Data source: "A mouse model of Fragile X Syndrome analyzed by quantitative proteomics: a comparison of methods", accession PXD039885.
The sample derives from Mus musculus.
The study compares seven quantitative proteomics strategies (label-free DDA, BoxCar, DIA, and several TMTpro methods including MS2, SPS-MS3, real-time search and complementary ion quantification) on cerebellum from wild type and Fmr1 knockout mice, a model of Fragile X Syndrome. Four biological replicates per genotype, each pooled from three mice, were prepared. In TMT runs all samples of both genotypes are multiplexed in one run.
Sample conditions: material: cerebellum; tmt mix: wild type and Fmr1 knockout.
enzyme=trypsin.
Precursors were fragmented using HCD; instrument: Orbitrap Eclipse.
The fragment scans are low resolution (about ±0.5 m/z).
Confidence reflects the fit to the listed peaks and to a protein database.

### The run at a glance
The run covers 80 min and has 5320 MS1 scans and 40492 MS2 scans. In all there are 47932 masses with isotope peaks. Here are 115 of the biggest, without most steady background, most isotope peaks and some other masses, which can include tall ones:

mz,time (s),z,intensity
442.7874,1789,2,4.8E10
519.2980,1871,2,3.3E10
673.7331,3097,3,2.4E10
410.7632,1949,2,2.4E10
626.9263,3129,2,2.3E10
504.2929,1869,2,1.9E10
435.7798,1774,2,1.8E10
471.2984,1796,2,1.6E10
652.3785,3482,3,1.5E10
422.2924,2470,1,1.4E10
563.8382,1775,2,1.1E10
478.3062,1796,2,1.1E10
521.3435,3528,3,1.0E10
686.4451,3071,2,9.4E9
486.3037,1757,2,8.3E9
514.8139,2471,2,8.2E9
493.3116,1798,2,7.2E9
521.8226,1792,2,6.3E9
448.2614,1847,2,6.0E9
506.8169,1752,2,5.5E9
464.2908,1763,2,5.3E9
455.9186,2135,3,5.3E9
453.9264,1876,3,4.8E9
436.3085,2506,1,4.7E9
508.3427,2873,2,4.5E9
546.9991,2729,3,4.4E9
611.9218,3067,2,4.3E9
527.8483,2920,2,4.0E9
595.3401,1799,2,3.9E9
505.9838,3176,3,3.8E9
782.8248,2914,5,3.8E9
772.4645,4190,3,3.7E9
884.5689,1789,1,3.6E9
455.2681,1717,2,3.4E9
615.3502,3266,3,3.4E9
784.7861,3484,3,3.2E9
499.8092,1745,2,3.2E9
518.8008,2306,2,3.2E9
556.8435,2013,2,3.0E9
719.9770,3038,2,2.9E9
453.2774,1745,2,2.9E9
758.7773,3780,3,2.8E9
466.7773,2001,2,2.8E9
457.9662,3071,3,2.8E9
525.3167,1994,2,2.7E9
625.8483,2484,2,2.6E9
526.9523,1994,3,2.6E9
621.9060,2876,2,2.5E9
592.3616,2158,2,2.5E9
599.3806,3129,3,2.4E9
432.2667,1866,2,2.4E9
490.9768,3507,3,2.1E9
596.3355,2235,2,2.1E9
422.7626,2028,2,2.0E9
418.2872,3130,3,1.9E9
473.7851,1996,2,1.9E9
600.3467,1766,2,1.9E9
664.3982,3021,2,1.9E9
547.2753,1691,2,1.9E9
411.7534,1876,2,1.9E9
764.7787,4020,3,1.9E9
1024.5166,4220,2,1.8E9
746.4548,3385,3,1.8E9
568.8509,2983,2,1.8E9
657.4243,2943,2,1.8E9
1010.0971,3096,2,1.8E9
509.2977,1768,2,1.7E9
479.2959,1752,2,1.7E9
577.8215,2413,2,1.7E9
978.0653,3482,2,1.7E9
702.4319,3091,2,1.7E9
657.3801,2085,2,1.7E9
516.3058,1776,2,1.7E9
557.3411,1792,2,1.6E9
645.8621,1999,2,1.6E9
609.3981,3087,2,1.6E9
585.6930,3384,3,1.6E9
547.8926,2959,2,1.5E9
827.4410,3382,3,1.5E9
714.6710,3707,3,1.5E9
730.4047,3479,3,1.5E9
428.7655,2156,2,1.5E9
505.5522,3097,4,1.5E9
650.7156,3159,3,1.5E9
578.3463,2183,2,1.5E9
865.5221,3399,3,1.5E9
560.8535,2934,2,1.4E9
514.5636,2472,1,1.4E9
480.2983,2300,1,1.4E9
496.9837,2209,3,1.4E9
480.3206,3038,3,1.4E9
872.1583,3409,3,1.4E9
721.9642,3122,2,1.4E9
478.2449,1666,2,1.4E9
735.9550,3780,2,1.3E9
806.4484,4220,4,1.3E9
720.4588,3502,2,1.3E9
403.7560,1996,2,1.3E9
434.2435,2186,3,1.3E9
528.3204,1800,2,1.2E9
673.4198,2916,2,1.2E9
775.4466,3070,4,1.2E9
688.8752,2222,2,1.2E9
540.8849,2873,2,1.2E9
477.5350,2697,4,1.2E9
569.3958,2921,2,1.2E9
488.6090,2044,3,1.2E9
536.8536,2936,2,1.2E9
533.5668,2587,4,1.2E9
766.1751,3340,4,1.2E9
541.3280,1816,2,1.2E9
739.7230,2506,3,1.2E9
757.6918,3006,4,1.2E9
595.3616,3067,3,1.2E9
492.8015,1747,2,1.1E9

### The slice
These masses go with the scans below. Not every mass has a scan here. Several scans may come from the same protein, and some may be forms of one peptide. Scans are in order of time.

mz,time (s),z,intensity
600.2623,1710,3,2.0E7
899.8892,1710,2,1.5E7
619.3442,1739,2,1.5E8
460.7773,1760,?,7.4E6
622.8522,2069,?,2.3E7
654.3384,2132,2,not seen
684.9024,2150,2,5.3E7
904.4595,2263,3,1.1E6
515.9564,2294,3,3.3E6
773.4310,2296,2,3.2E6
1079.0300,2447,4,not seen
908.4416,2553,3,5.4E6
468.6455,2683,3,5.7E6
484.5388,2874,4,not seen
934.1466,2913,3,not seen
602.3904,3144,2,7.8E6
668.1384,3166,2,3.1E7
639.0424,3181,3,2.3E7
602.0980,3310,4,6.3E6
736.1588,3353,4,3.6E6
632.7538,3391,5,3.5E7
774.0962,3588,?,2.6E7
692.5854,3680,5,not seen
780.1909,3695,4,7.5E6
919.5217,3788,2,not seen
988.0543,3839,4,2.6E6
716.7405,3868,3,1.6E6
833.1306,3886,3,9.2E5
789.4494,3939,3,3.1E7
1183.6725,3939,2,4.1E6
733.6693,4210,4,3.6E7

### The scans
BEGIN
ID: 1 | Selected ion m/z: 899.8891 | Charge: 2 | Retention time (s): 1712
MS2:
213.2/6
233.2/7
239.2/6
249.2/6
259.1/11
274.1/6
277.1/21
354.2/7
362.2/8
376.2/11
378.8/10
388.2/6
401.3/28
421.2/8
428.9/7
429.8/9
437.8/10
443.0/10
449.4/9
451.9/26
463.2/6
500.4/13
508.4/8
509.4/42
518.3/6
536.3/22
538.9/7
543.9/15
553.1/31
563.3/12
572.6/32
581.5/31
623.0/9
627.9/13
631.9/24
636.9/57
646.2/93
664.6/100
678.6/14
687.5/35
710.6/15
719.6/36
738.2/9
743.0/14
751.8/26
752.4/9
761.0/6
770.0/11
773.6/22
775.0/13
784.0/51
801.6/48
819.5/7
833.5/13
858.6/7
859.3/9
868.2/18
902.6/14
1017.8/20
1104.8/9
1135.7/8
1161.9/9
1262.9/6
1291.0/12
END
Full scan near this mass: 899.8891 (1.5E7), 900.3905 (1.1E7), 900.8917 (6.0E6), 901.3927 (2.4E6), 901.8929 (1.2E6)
Matches:
1. [TMTpro]-GSSQHTDSGEM[Oxidation]EVD (prob. 0.99)
Peak labels: 233.2: y2; 362.2: y3; 509.4: y4; 1135.7: y10; 449.4: b2; 536.3: b3; 664.6: b4; 801.6: b5; 902.6: b6; 1017.8: b7; 1104.8: b8; 553.1: b8++; 581.5: b9++; 646.2: b10++; 784.0: b12++; 833.5: b13++; 518.3: b3-H2O; 508.4: a3; 773.6: a5; 710.6: y13-H2O++ or b11-H2O++; 719.6: y13++ or b11++

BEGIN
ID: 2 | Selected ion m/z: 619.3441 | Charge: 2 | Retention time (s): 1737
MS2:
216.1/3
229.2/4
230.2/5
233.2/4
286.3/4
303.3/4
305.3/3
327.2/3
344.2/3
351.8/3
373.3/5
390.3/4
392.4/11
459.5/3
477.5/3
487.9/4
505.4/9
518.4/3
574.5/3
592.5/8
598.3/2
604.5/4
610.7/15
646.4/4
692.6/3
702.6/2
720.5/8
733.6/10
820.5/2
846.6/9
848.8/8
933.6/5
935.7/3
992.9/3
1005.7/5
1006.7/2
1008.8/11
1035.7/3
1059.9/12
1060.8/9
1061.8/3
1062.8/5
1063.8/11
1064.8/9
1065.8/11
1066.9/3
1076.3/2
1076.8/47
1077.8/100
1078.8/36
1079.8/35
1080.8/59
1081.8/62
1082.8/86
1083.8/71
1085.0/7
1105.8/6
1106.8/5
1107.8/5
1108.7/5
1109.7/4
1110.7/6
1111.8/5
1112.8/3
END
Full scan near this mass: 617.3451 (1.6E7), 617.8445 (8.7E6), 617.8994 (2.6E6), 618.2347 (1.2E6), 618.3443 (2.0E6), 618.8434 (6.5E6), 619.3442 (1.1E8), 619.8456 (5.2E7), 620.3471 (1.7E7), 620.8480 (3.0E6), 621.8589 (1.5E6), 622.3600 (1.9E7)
Matches:
1. [TMTpro]-SISQQSGAR (prob. 0.90)
Peak labels: 303.3: y3; 390.3: y4; 518.4: y5; 646.4: y6; 733.6: y7; 846.6: y8; 392.4: b1; 505.4: b2; 592.5: b3; 720.5: b4; 935.7: b6; 1063.8: b8; 229.2: y2-NH3; 286.3: y3-NH3; 373.3: y4-NH3; 574.5: b3-H2O; 477.5: a2; 692.6: a4; 1035.7: a8; 610.7: p-H2O++

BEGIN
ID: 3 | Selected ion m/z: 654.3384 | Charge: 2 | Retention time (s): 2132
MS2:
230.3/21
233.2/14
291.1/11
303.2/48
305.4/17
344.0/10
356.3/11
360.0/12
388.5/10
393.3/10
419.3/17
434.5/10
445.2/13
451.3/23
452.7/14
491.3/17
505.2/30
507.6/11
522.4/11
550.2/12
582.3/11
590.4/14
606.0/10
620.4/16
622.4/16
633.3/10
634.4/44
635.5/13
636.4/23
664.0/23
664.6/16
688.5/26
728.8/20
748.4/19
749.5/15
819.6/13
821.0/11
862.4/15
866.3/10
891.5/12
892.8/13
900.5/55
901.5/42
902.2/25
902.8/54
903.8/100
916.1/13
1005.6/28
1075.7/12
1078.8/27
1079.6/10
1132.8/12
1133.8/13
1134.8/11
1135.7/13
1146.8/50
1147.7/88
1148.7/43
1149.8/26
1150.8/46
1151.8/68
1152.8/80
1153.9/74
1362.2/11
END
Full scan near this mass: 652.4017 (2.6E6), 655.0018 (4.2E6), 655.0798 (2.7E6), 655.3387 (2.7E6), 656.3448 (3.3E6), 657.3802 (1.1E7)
Matches:
1. [TMTpro]-WEQAGEQR (prob. 0.90)
Peak labels: 303.2: y2; 688.5: y6; 491.3: b1; 620.4: b2; 748.4: b3; 819.6: b4; 1005.6: b6; 1133.8: b7; 1134.8: b7 M+1

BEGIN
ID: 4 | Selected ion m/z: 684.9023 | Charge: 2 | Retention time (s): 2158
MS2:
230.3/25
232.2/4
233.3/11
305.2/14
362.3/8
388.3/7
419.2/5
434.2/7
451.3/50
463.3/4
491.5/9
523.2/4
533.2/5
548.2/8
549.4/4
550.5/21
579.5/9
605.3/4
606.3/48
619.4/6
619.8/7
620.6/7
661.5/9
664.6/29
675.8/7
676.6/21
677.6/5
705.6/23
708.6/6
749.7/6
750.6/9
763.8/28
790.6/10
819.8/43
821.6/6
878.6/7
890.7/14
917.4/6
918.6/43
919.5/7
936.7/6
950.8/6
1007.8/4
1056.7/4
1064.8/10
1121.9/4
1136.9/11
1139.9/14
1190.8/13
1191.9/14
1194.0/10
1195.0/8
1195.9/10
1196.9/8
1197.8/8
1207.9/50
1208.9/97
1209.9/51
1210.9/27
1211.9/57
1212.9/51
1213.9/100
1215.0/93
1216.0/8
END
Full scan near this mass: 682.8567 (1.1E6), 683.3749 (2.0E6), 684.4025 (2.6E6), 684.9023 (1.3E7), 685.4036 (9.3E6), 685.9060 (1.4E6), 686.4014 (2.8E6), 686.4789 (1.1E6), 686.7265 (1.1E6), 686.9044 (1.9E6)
Matches:
1. [TMTpro]-GEDVNVK[TMTpro] (prob. 0.99)
Peak labels: 451.3: y1; 550.5: y2; 664.6: y3; 763.8: y4; 878.6: y5; 1007.8: y6; 362.3: b1; 491.5: b2; 606.3: b3; 705.6: b4; 819.8: b5; 918.6: b6; 463.3: a2; 890.7: a6; 919.5: b6 M+1

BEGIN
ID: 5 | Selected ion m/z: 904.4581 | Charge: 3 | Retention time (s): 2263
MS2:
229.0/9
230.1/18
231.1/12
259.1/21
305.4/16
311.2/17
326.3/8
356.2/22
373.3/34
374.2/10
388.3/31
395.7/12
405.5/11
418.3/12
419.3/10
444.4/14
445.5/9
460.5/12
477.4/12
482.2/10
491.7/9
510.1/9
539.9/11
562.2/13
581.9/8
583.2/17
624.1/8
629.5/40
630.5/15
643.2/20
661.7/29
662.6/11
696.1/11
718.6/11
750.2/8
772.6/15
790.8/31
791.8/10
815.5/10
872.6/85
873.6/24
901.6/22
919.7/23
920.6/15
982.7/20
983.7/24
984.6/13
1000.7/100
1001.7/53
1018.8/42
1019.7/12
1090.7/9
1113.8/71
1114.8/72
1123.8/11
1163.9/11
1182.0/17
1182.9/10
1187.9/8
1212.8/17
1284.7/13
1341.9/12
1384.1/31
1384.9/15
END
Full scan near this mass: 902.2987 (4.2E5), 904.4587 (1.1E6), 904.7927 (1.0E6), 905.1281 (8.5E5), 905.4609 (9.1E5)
Matches:
1. EEVK[TMTpro]EVYM[Oxidation]GNVIQGGEGQAPTR (prob. 0.99)
Peak labels: 373.3: y3; 444.4: y4; 629.5: y6; 815.5: y8; 872.6: y9; 1000.7: y10; 1113.8: y11; 1212.8: y12; 1384.1: y14; 790.8: b4; 919.7: b5; 460.5: b5++; 1018.8: b6; 510.1: b6++; 1182.0: b7; 772.6: b4-H2O; 1163.9: b7-H2O; 374.2: y3 M+1; 630.5: y6 M+1; 791.8: b4 M+1; 873.6: y9 M+1; 1001.7: y10 M+1; 1019.7: b6 M+1; 1182.9: b7 M+1; 1384.9: y14 M+1

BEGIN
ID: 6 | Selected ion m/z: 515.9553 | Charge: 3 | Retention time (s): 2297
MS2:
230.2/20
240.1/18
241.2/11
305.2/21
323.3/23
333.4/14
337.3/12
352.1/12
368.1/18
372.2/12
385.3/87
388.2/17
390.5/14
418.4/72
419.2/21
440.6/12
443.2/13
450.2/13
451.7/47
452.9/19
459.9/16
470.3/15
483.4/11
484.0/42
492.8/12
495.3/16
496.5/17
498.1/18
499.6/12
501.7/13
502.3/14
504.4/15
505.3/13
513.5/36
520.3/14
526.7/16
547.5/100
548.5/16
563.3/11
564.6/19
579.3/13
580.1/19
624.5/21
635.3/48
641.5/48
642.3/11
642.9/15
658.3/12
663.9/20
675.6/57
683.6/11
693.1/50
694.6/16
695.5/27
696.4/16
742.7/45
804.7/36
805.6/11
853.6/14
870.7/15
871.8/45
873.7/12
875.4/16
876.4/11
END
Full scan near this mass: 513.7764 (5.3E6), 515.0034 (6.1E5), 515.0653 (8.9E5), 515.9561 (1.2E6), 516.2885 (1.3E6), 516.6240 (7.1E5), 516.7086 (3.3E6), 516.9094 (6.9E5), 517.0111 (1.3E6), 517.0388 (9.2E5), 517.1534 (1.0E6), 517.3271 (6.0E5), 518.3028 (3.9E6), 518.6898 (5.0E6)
Matches:
1. [TMTpro]-LEQETQQPLR (prob. 0.99)
Peak labels: 385.3: y3; 513.5: y4; 641.5: y5; 742.7: y6; 871.8: y7; 418.4: b1; 547.5: b2; 675.6: b3; 804.7: b4; 496.5: y4-NH3; 390.5: a1; 419.2: b1 M+1; 548.5: b2 M+1; 642.3: y5 M+1; 805.6: b4 M+1

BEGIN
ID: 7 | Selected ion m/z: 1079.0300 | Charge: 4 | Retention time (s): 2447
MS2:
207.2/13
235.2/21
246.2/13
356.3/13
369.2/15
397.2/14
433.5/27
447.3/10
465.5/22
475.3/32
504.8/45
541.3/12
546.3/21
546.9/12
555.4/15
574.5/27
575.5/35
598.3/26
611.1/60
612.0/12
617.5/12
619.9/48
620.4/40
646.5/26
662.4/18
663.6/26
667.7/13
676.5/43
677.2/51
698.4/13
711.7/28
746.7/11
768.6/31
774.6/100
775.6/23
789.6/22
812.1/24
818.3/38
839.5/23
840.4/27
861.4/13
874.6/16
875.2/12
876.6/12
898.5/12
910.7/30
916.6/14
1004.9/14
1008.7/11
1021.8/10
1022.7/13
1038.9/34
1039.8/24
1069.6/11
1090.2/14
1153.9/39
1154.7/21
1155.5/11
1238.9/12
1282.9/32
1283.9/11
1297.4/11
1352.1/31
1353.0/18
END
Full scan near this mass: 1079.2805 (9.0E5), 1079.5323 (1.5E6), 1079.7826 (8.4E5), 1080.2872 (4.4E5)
Matches:
1. [TMTpro]-QAAAQPHTEIPEGITAEEAGIGDTPNQEDQAAGHVTQAR (prob. 0.99)
Peak labels: 246.2: y2; 475.3: y4; 574.5: y5; 711.7: y6; 768.6: y7; 839.5: y8; 910.7: y9; 1038.9: y10; 1282.9: y12; 1004.9: y19++; 433.5: b1; 575.5: b3; 646.5: b4; 774.6: b5; 1008.7: b7; 555.4: b8++; 619.9: b9++; 1352.1: b10; 676.5: b10++; 789.6: b12++; 818.3: b13++; 874.6: b14++; 1153.9: b20++ or y11; 1238.9: b22++ or b9; 775.6: b5 M+1; 1039.8: y10 M+1; 1353.0: b10 M+1

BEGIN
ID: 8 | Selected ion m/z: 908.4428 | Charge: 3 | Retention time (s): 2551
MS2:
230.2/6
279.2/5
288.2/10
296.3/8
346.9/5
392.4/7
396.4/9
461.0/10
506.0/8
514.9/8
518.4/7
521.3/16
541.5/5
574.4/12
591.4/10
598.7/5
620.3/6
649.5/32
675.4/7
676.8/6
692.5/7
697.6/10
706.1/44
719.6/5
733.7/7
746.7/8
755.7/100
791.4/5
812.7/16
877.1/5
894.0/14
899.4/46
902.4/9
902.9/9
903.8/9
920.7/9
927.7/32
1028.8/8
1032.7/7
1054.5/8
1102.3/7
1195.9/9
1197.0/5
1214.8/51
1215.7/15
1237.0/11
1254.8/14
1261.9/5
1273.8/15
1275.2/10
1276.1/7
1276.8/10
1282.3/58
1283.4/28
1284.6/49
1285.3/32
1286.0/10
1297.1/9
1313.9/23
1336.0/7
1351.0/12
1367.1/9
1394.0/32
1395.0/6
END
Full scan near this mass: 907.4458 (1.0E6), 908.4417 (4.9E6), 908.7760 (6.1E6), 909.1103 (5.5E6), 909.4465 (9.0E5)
Matches:
1. [TMTpro]-SEQYDTADVPTYEEVTPYRR (prob. 0.99)
Peak labels: 296.3: y4++; 692.5: y5; 346.9: y5++; 396.4: y6++; 920.7: y7; 461.0: y7++; 755.7: y12++; 899.4: y15++; 1102.3: y18++; 392.4: b1; 649.5: b3; 812.7: b4; 927.7: b5; 1028.8: b6; 514.9: b6++; 1214.8: b8; 1275.2: b19++; 574.4: y4-NH3; 1032.7: y8-NH3; 746.7: y12-H2O++; 706.1: y11++ or b10++; 1313.9: y10 or b9; 1215.7: b8 M+1

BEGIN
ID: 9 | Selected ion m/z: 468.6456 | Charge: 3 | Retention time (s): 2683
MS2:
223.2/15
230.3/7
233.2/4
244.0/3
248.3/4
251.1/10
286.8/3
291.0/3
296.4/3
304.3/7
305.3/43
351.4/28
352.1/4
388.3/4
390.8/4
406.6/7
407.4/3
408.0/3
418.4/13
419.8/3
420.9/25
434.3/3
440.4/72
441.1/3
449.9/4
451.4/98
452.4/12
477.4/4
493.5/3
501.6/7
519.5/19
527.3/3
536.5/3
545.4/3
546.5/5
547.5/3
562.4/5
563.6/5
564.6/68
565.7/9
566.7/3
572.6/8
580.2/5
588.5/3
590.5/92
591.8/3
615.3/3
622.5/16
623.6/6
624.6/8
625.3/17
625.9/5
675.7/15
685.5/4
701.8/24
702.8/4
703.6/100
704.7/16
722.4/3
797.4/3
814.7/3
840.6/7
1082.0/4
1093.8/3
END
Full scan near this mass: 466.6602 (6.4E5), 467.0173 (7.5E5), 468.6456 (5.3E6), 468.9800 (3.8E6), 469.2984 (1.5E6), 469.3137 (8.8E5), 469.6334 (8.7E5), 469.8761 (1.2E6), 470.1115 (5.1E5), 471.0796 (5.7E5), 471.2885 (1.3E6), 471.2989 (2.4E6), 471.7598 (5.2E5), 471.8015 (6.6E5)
Matches:
1. [TMTpro]-IVSVHLK[TMTpro] (prob. 0.50)
Peak labels: 451.4: y1; 564.6: y2; 701.8: y3; 351.4: y3++; 418.4: b1; 703.6: b4; 840.6: b5; 420.9: b5++; 477.4: b6++; 546.5: y2-H2O; 685.5: b4-H2O; 452.4: y1 M+1; 565.7: y2 M+1; 702.8: y3 M+1; 704.7: b4 M+1

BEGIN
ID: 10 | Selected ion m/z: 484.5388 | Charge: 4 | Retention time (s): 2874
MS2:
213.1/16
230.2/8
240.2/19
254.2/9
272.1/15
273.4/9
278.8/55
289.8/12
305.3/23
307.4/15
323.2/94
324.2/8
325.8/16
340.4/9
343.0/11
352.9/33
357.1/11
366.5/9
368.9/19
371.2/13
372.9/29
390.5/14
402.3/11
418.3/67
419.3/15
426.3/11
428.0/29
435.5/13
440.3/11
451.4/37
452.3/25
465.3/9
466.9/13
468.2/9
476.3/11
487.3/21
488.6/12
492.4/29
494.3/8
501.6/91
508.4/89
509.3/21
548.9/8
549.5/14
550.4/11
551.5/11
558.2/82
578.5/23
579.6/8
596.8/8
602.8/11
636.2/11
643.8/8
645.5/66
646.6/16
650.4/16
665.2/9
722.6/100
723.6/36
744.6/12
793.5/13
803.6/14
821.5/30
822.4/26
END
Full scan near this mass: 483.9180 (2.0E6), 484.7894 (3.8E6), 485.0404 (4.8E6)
Matches:
1. [TMTpro]-LC[Carbamidomethyl]SGVLGTVVHGK[TMTpro] (prob. 0.99)
Peak labels: 451.4: y1; 508.4: y2; 645.5: y3; 323.2: y3++; 744.6: y4; 501.6: y7++; 558.2: y8++; 636.2: y10++; 418.3: b1; 578.5: b2; 722.6: b4; 821.5: b5; 548.9: y8-H2O++; 390.5: a1; 419.3: b1 M+1; 509.3: y2 M+1; 579.6: b2 M+1; 646.6: y3 M+1; 723.6: b4 M+1

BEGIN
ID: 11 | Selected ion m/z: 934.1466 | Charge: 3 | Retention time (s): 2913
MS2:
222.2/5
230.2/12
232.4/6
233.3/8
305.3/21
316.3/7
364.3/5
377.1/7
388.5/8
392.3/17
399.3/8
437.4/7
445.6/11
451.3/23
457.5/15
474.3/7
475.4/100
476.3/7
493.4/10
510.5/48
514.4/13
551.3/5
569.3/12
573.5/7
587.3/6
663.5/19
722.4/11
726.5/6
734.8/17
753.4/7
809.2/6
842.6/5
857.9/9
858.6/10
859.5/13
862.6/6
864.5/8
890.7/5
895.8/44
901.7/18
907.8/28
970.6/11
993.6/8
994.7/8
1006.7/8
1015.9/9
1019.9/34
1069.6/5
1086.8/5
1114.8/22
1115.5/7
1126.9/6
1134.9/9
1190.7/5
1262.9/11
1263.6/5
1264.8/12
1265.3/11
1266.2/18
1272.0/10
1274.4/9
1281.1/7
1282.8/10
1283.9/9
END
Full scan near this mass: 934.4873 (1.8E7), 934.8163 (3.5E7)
Matches:
1. [TMTpro]-ST[Phospho]PTAEDVTAPLVDERAPDK[TMTpro] (prob. 0.75)
2. [TMTpro]-STPT[Phospho]AEDVTAPLVDERAPDK[TMTpro] (prob. 0.20)
Localization is not certain.
Peak labels for the first candidate: 451.3: y1; 663.5: y3; 890.7: y5; 1019.9: y6; 510.5: y6++; 1134.9: y7; 722.4: y10++; 857.9: y13++; 1015.9: y16++; 1114.8: y18++; 392.3: b1; 573.5: b2; 1006.7: y16-H2O++; 475.4: b2-H3PO4; 753.4: b4-H2O; 1126.9: b19-H3PO4++; 364.3: a1; 901.7: p-H3PO4+++; 476.3: b2-H3PO4 M+1

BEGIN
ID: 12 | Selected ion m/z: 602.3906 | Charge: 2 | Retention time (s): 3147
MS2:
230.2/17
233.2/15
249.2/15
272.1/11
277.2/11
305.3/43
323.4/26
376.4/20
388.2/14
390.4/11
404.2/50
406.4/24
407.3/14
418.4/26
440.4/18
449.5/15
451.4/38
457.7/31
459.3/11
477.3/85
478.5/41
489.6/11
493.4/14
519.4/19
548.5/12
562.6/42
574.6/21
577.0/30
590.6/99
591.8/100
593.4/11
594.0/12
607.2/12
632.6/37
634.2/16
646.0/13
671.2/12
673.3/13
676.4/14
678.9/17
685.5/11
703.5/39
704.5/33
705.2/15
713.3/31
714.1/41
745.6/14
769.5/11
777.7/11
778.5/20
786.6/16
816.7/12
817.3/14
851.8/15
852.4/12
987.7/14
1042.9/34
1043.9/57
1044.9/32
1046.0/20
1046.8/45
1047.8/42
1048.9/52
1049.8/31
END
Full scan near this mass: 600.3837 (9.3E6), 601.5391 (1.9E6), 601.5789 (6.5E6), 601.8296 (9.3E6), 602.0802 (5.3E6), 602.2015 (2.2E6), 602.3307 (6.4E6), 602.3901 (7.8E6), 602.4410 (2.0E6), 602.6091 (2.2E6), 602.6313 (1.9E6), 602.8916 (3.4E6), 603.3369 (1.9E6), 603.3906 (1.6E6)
Matches:
1. [TMTpro]-LTILAVNR (prob. 0.90)
Peak labels: 388.2: y3; 459.3: y4; 230.2: y4++; 685.5: y6; 786.6: y7; 418.4: b1; 519.4: b2; 632.6: b3; 745.6: b4; 816.7: b5; 272.1: y2-NH3; 769.5: y7-NH3; 390.4: a1; 593.4: p-H2O++

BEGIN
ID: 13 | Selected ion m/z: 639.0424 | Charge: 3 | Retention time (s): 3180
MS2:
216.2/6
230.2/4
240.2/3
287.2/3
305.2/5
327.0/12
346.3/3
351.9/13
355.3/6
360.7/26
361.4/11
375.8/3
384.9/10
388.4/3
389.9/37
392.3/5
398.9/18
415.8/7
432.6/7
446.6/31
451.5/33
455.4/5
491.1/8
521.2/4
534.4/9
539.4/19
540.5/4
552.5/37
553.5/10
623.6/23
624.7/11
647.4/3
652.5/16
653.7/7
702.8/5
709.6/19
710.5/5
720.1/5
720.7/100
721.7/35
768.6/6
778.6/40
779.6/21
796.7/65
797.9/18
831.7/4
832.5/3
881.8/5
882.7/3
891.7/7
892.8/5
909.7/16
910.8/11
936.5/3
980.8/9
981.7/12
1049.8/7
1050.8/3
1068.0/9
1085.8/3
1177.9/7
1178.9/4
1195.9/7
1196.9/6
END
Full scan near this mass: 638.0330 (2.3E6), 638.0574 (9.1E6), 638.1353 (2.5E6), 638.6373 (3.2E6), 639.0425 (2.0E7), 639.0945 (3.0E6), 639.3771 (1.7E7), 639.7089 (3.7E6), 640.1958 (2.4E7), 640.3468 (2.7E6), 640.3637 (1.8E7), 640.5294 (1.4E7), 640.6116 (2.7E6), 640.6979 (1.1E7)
Matches:
1. [TMTpro]-SFLGSLASQPATK[TMTpro] (prob. 0.99)
Peak labels: 451.5: y1; 552.5: y2; 623.6: y3; 720.7: y4; 392.3: b1; 539.4: b2; 652.5: b3; 327.0: b3++; 709.6: b4; 796.7: b5; 398.9: b5++; 909.7: b6; 455.4: b6++; 980.8: b7; 491.1: b7++; 534.4: b8++; 1195.9: b9; 831.7: y5-NH3; 778.6: b5-H2O; 891.7: b6-H2O; 446.6: b6-H2O++; 1049.8: b8-H2O; 1177.9: b9-H2O; 768.6: a5; 540.5: b2 M+1; 553.5: y2 M+1; 624.7: y3 M+1; 653.7: b3 M+1; 710.5: b4 M+1; 721.7: y4 M+1; 779.6: b5-H2O M+1; 892.8: b6-H2O M+1; 910.8: b6 M+1; 1050.8: b8-H2O M+1; 1178.9: b9-H2O M+1; 1196.9: b9 M+1

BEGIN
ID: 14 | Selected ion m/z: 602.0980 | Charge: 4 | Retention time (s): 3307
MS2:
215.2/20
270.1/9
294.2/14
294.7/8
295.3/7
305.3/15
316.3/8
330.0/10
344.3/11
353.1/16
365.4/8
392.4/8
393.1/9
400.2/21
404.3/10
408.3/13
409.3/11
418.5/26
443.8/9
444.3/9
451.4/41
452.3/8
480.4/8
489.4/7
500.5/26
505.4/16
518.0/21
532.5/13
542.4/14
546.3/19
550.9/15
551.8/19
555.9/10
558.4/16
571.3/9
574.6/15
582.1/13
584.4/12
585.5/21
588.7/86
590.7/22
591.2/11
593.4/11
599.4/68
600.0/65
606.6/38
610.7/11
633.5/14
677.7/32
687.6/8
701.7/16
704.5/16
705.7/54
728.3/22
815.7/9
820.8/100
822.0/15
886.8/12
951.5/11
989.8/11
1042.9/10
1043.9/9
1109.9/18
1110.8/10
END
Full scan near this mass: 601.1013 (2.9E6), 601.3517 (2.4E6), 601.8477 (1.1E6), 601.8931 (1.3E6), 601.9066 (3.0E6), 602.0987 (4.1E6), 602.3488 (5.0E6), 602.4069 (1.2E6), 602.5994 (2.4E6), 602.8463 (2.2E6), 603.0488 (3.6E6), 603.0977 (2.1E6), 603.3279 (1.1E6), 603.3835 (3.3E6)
Matches:
1. [TMTpro]-LSTVDMTGVPTLANLHK[TMTpro] (prob. 0.99)
Peak labels: 451.4: y1; 588.7: y2; 294.7: y2++; 701.7: y3; 815.7: y4; 886.8: y5; 500.5: y6++; 599.4: y8++; 677.7: y10++; 728.3: y11++; 418.5: b1; 505.4: b2; 606.6: b3; 705.7: b4; 820.8: b5; 1109.9: b8; 687.6: b4-H2O; 452.3: y1 M+1; 1110.8: b8 M+1

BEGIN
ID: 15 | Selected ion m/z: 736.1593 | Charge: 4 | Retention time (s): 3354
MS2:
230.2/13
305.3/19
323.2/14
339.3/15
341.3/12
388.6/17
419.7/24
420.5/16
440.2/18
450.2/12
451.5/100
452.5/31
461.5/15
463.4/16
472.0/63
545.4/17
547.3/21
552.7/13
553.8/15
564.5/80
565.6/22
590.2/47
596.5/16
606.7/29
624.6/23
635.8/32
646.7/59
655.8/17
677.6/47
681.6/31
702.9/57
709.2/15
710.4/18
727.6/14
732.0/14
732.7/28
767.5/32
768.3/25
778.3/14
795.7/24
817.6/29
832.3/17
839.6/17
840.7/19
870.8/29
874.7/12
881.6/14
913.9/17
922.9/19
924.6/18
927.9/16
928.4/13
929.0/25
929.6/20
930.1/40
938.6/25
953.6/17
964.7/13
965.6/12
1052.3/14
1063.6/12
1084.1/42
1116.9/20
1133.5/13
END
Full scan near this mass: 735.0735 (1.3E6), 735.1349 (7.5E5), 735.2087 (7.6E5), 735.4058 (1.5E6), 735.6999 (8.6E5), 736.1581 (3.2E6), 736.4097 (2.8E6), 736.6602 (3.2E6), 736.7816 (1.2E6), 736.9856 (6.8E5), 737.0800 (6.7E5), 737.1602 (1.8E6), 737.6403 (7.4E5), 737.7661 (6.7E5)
Matches:
1. [TMTpro]-FTQNM[Oxidation]M[Oxidation]LPIIHYPNEVIIK[TMTpro] (prob. 0.99)
Peak labels: 451.5: y1; 564.5: y2; 677.6: y3; 1116.9: y7; 709.2: y9++; 870.8: y12++; 681.6: b3; 795.7: b4; 832.3: b11++; 913.9: b12++; 1133.5: b16++; 924.6: b5-H2O; 732.0: p-H2O++++; 565.6: y2 M+1

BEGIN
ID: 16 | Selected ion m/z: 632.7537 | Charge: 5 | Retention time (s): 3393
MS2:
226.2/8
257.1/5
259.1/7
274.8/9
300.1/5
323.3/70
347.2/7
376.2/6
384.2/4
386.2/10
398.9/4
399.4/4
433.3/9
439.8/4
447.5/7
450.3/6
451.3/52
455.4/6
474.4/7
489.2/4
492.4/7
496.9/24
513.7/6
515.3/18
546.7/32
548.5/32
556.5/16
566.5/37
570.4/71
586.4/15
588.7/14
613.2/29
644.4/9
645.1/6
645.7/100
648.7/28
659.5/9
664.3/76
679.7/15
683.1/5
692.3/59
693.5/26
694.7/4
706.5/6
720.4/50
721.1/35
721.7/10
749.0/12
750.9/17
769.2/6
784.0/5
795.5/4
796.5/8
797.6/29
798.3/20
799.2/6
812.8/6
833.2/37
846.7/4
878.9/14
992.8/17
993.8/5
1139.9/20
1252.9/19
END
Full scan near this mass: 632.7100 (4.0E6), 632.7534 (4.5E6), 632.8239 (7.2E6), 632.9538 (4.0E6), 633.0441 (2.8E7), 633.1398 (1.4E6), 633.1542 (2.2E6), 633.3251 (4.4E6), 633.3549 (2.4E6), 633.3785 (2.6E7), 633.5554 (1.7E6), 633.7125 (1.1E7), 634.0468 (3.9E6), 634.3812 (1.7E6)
Matches:
1. [TMTpro]-ALASAAGHLDDLPGALSALSDLHAHK[TMTpro] (prob. 0.99)
Peak labels: 451.3: y1; 226.2: y1++; 659.5: y3; 796.5: y4; 398.9: y4++; 455.4: y5++; 556.5: y7++; 613.2: y8++; 648.7: y9++; 692.3: y10++; 784.0: y12++; 376.2: b1; 489.2: b2; 846.7: b7; 492.4: b8++; 664.3: b11++; 720.4: b12++; 769.2: b13++; 797.6: b14++; 833.2: b15++; 433.3: y1-H2O; 570.4: y2-H2O

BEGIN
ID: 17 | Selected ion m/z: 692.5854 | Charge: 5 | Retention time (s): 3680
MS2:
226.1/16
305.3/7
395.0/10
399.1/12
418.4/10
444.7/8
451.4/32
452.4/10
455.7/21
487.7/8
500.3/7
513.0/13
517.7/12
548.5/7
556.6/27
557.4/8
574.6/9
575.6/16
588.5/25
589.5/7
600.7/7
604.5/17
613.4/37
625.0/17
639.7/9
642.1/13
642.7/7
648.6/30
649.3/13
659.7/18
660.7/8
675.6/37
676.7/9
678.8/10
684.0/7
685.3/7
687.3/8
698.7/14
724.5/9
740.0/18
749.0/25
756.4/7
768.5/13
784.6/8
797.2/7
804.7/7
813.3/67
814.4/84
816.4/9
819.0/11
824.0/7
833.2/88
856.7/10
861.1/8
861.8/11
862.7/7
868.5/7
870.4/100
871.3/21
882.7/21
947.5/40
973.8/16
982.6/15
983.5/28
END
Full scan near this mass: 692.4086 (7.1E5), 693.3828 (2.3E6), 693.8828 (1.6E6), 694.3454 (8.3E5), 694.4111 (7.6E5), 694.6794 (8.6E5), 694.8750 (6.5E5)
Compared with scan 16, the neutral mass is about 299.16 Da heavier. Recurring here: scan 16's y1, y7++ and y9++. Moved by the same mass, divided by the ion's charge: that scan's b1 to 675.6 (b4 here), b8++ to 642.1 (b11++ here), b12++ to 870.4 (b15++ here), b14++ to 947.5 (b17++ here), b15++ to 982.6 (b18++ here).
Matches:
1. [TMTpro]-IADALASAAGHLDDLPGALSALSDLHAHK[TMTpro] (prob. 0.99)
Peak labels: 451.4: y1; 588.5: y2; 513.0: y6++; 556.6: y7++; 648.6: y9++; 418.4: b1; 604.5: b3; 675.6: b4; 642.1: b11++; 698.7: b12++; 813.3: b14++; 870.4: b15++; 947.5: b17++; 982.6: b18++; 804.7: b14-H2O++; 973.8: b18-H2O++; 452.4: y1 M+1; 589.5: y2 M+1; 676.7: b4 M+1

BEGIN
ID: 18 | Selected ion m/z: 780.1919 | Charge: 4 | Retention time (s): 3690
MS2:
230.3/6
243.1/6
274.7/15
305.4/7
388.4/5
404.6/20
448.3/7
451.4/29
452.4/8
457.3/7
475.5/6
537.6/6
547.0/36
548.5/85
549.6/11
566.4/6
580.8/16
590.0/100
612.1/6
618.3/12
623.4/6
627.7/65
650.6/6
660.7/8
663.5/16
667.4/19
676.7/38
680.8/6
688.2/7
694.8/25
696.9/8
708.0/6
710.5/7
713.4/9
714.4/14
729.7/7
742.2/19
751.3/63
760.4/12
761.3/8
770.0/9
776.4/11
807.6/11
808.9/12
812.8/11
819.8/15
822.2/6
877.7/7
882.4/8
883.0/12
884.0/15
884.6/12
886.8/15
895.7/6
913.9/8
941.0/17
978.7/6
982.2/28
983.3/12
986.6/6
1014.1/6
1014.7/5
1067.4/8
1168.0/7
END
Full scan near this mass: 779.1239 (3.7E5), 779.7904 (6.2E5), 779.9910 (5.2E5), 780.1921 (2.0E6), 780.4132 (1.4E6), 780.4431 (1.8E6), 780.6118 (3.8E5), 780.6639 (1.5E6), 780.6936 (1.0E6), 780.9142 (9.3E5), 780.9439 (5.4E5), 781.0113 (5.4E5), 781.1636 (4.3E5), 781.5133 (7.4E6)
Matches:
1. [TMTpro]-VAPSSEERNIIHELFLTTLDPK[TMTpro] (prob. 0.99)
Peak labels: 451.4: y1; 548.5: y2; 274.7: y2++; 663.5: y3; 776.4: y4; 877.7: y5; 978.7: y6; 404.6: b1; 475.5: b2; 694.8: b10++; 751.3: b11++; 819.8: b12++; 884.0: b13++; 590.0: b13+++; 941.0: b14++; 627.7: b14+++; 1014.1: b15++; 714.4: b16+++; 913.9: y13-H2O++; 457.3: b2-H2O; 986.6: b7-H2O; 676.7: b15+++ or y9++; 742.2: b11-H2O++ or b17-H2O+++; 452.4: y1 M+1; 549.6: y2 M+1

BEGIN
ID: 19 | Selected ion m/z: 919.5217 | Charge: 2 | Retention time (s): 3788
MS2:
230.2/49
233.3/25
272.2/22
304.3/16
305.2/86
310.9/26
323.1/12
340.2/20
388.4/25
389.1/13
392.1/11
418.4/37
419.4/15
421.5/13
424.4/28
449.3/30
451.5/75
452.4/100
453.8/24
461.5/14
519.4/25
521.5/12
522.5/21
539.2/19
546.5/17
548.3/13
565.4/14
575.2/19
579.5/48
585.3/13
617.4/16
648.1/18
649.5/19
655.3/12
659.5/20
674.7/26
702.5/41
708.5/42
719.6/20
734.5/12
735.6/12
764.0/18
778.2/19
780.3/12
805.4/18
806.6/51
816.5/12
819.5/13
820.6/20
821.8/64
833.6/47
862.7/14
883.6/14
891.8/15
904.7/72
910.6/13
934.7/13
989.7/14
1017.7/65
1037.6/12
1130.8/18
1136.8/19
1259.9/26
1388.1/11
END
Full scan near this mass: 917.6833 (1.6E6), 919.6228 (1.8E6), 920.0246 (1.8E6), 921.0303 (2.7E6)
Matches:
1. [TMTpro]-FSYMAIIEGAK[TMTpro] (prob. 0.99)
Peak labels: 451.5: y1; 522.5: y2; 579.5: y3; 708.5: y4; 821.8: y5; 934.7: y6; 1136.8: y8; 452.4: b1; 702.5: b3; 833.6: b4; 904.7: b5; 1017.7: b6; 1130.8: b7; 1259.9: b8; 521.5: b2-H2O; 424.4: a1; 989.7: a6; 910.6: p-H2O++

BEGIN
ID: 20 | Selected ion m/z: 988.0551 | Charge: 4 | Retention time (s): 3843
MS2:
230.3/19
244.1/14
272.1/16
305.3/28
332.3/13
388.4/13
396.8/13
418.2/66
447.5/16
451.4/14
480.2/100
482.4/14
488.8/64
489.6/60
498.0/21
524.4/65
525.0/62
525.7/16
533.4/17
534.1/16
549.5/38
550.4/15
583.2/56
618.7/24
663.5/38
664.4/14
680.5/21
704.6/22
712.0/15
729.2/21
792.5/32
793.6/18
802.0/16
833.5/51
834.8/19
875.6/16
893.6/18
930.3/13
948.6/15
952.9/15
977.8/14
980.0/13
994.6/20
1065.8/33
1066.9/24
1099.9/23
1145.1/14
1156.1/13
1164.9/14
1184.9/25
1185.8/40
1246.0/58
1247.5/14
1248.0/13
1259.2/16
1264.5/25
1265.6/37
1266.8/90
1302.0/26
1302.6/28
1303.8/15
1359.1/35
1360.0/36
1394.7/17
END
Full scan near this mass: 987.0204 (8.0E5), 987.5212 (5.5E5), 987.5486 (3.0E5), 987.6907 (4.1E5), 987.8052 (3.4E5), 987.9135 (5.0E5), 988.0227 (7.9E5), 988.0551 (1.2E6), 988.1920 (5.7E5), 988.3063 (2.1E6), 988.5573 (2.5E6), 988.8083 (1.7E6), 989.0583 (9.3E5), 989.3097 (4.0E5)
Matches:
1. [TMTpro]-LMNETTAVALAYGIYK[TMTpro]QDLPSLDEK[TMTpro]PR (prob. 0.99)
Peak labels: 272.1: y2; 704.6: y3; 833.5: y4; 948.6: y5; 1246.0: y8; 1359.1: y9; 1156.1: y14++; 1265.6: y16++; 418.2: b1; 549.5: b2; 663.5: b3; 792.5: b4; 893.6: b5; 994.6: b6; 1065.8: b7; 1164.9: b8; 583.2: b8++; 875.6: b5-H2O; 550.4: b2 M+1; 664.4: b3 M+1; 793.6: b4 M+1; 1066.9: b7 M+1; 1360.0: y9 M+1

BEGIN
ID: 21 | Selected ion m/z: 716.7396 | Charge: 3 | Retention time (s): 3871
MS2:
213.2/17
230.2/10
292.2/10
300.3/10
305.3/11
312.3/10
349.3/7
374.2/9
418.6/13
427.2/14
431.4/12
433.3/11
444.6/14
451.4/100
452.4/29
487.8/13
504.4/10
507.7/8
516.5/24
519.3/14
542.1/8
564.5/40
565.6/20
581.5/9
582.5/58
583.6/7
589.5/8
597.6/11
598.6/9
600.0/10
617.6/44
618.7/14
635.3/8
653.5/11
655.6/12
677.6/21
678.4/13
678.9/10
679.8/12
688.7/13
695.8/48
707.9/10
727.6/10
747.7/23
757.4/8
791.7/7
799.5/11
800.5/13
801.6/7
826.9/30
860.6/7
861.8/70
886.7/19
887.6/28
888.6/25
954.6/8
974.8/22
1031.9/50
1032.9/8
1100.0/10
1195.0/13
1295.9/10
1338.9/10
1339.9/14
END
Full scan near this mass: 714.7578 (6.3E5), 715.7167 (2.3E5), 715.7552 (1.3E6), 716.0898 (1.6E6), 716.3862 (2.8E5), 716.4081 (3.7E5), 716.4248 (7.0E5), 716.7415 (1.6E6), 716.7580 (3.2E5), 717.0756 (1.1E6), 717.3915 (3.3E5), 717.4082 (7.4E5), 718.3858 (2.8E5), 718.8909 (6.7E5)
Matches:
1. [TMTpro]-LTVENIGYQMLMK[TMTpro] (prob. 0.99)
Peak labels: 451.4: y1; 582.5: y2; 292.2: y2++; 695.8: y3; 826.9: y4; 954.6: y5; 418.6: b1; 747.7: b4; 861.8: b5; 974.8: b6; 1031.9: b7; 516.5: b7++; 1195.0: b8; 727.6: b10++; 564.5: y2-H2O; 677.6: y3-H2O; 507.7: b7-H2O++; 452.4: y1 M+1; 565.6: y2-H2O M+1; 583.6: y2 M+1; 1032.9: b7 M+1

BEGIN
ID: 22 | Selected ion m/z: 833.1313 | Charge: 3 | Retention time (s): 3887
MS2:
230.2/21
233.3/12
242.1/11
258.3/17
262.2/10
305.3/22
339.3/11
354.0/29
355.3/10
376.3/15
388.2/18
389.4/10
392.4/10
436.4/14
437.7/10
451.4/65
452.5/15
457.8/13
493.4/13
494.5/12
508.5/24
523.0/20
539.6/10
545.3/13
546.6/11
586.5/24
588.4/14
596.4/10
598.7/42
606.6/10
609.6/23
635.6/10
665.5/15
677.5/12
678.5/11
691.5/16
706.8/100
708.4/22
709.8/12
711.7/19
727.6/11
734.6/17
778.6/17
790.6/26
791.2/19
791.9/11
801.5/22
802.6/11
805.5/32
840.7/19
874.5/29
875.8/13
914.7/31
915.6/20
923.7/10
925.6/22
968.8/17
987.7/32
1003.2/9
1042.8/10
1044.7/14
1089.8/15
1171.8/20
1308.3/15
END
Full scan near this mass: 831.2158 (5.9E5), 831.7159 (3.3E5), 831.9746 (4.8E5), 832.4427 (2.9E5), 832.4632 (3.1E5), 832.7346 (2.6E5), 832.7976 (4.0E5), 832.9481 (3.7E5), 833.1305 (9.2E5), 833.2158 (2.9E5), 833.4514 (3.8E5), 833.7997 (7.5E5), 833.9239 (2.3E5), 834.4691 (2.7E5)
Matches:
1. [TMTpro]-MGPPGGLQEFNFIVPTGK[TMTpro] (prob. 0.99)
Peak labels: 451.4: y1; 508.5: y2; 609.6: y3; 706.8: y4; 354.0: y4++; 805.5: y5; 1003.2: y16++; 436.4: b1; 493.4: b2; 801.5: b6; 914.7: b7; 1042.8: b8; 1171.8: b9; 586.5: b9++; 790.6: b12++; 452.5: y1 M+1; 802.6: b6 M+1; 915.6: b7 M+1

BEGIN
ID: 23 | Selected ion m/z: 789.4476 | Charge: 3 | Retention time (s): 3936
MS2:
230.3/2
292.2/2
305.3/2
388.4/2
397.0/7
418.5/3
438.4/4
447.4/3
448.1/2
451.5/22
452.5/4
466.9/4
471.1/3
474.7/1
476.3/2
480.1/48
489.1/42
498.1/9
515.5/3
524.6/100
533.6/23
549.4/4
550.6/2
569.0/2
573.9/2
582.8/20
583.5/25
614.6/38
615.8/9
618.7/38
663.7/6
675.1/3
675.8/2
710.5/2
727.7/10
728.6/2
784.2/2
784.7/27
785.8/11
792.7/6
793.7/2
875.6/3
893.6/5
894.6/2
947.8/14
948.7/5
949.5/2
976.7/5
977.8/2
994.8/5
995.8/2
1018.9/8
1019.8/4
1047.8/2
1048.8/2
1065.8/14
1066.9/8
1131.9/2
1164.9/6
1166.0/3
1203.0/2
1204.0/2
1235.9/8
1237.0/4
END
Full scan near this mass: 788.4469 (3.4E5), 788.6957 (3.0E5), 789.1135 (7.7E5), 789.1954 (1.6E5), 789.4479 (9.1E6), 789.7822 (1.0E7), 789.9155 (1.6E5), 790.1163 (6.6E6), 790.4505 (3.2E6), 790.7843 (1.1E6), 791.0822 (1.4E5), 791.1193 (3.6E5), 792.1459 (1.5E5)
Against scan 20, the neutral mass is about 1582.87 Da lighter. Shared peaks include scan 20's b2, b3, b4, b5, b6, b7, b8 and b8++.
Matches:
1. [TMTpro]-LMNETTAVALAYGIYK[TMTpro] (prob. 0.99)
Peak labels: 451.5: y1; 614.6: y2; 727.7: y3; 784.7: y4; 947.8: y5; 1018.9: y6; 418.5: b1; 549.4: b2; 663.7: b3; 792.7: b4; 893.6: b5; 994.8: b6; 498.1: b6++; 1065.8: b7; 533.6: b7++; 1164.9: b8; 582.8: b8++; 1235.9: b9; 618.7: b9++; 675.1: b10++; 875.6: b5-H2O; 976.7: b6-H2O; 452.5: y1 M+1; 550.6: b2 M+1; 728.6: y3 M+1; 785.8: y4 M+1; 793.7: b4 M+1; 894.6: b5 M+1; 948.7: y5 M+1; 995.8: b6 M+1; 1019.8: y6 M+1; 1066.9: b7 M+1; 1166.0: b8 M+1; 1237.0: b9 M+1

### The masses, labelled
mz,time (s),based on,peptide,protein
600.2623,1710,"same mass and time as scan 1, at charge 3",[TMTpro]-GSSQHTDSGEM[Oxidation]EVD,Hspa4l
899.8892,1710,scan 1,[TMTpro]-GSSQHTDSGEM[Oxidation]EVD,Hspa4l
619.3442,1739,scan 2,[TMTpro]-SISQQSGAR,Fubp1
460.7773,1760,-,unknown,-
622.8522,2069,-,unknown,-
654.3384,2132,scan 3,[TMTpro]-WEQAGEQR,Nes
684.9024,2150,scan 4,[TMTpro]-GEDVNVK[TMTpro],Ptpn2
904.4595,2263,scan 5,EEVK[TMTpro]EVYM[Oxidation]GNVIQGGEGQAPTR,Acat1
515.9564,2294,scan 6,[TMTpro]-LEQETQQPLR,Nes
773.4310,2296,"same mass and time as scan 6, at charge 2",[TMTpro]-LEQETQQPLR,Nes
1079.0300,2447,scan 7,[TMTpro]-QAAAQPHTEIPEGITAEEAGIGDTPNQEDQAAGHVTQAR,a variant or close relative of Mapt
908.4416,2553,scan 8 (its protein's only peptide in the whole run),[TMTpro]-SEQYDTADVPTYEEVTPYRR,Mpp7 (rests on one peptide)
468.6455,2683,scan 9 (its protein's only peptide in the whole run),[TMTpro]-IVSVHLK[TMTpro] (only a guess),"Hlcs, if the peptide is right (rests on one peptide)"
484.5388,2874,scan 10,[TMTpro]-LC[Carbamidomethyl]SGVLGTVVHGK[TMTpro],Mtch2
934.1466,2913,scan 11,[TMTpro]-ST[Phospho]PTAEDVTAPLVDERAPDK[TMTpro] (site uncertain),Mapt
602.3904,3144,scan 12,[TMTpro]-LTILAVNR,Lyst
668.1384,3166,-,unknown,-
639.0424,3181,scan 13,[TMTpro]-SFLGSLASQPATK[TMTpro],Acat1
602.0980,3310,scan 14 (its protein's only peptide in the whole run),[TMTpro]-LSTVDMTGVPTLANLHK[TMTpro],Ptpmt1 (rests on one peptide)
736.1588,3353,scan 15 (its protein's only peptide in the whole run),[TMTpro]-FTQNM[Oxidation]M[Oxidation]LPIIHYPNEVIIK[TMTpro],Rtn4ip1 (rests on one peptide)
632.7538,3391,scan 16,[TMTpro]-ALASAAGHLDDLPGALSALSDLHAHK[TMTpro],Hbat1
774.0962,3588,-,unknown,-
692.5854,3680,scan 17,[TMTpro]-IADALASAAGHLDDLPGALSALSDLHAHK[TMTpro],Hbat1
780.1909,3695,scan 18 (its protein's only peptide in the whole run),[TMTpro]-VAPSSEERNIIHELFLTTLDPK[TMTpro],Acot9 (rests on one peptide)
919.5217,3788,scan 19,[TMTpro]-FSYMAIIEGAK[TMTpro],Ptpn2
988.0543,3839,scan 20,[TMTpro]-LMNETTAVALAYGIYK[TMTpro]QDLPSLDEK[TMTpro]PR,Hspa4l
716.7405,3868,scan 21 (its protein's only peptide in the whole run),[TMTpro]-LTVENIGYQMLMK[TMTpro],Sugp1 (rests on one peptide)
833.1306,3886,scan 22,[TMTpro]-MGPPGGLQEFNFIVPTGK[TMTpro],Fubp1
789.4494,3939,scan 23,[TMTpro]-LMNETTAVALAYGIYK[TMTpro],Hspa4l (or a close relative)
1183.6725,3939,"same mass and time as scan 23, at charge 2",[TMTpro]-LMNETTAVALAYGIYK[TMTpro],Hspa4l (or a close relative)
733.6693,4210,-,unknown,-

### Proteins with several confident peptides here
- Scans 1, 20 and 23: 3 peptides of Heat shock 70 kDa protein 4L (Hspa4l, P48722). These scans cover residues 170-196 and 825-838 of its 838 residues. 1 of the peptides could also come from a close relative.
- Scans 2 and 22: 2 peptides of Far upstream element-binding protein 1 (Fubp1, Q91WJ8). These scans cover residues 366-383 and 397-405 of its 651 residues.
- Scans 3 and 6: 2 peptides of Nestin (Nes, Q6P5H2). These scans cover residues 1043-1052 and 1568-1575 of its 1864 residues.
- Scans 4 and 19: 2 peptides of Tyrosine-protein phosphatase non-receptor type 2 (Ptpn2, Q06180). These scans cover residues 239-245 and 267-277 of its 406 residues.
- Scans 5 and 13: 2 peptides of Acetyl-CoA acetyltransferase, mitochondrial (Acat1, Q8QZT1). These scans cover residues 51-63 and 81-102 of its 424 residues.
- Scans 7 and 11: 2 peptides of Microtubule-associated protein tau (Mapt, P10637) or of its close relatives.
- Scans 16 and 17: 2 peptides of Alpha-globin (Hbat1, A8DUV1). These scans cover residues 63-91 of its 142 residues.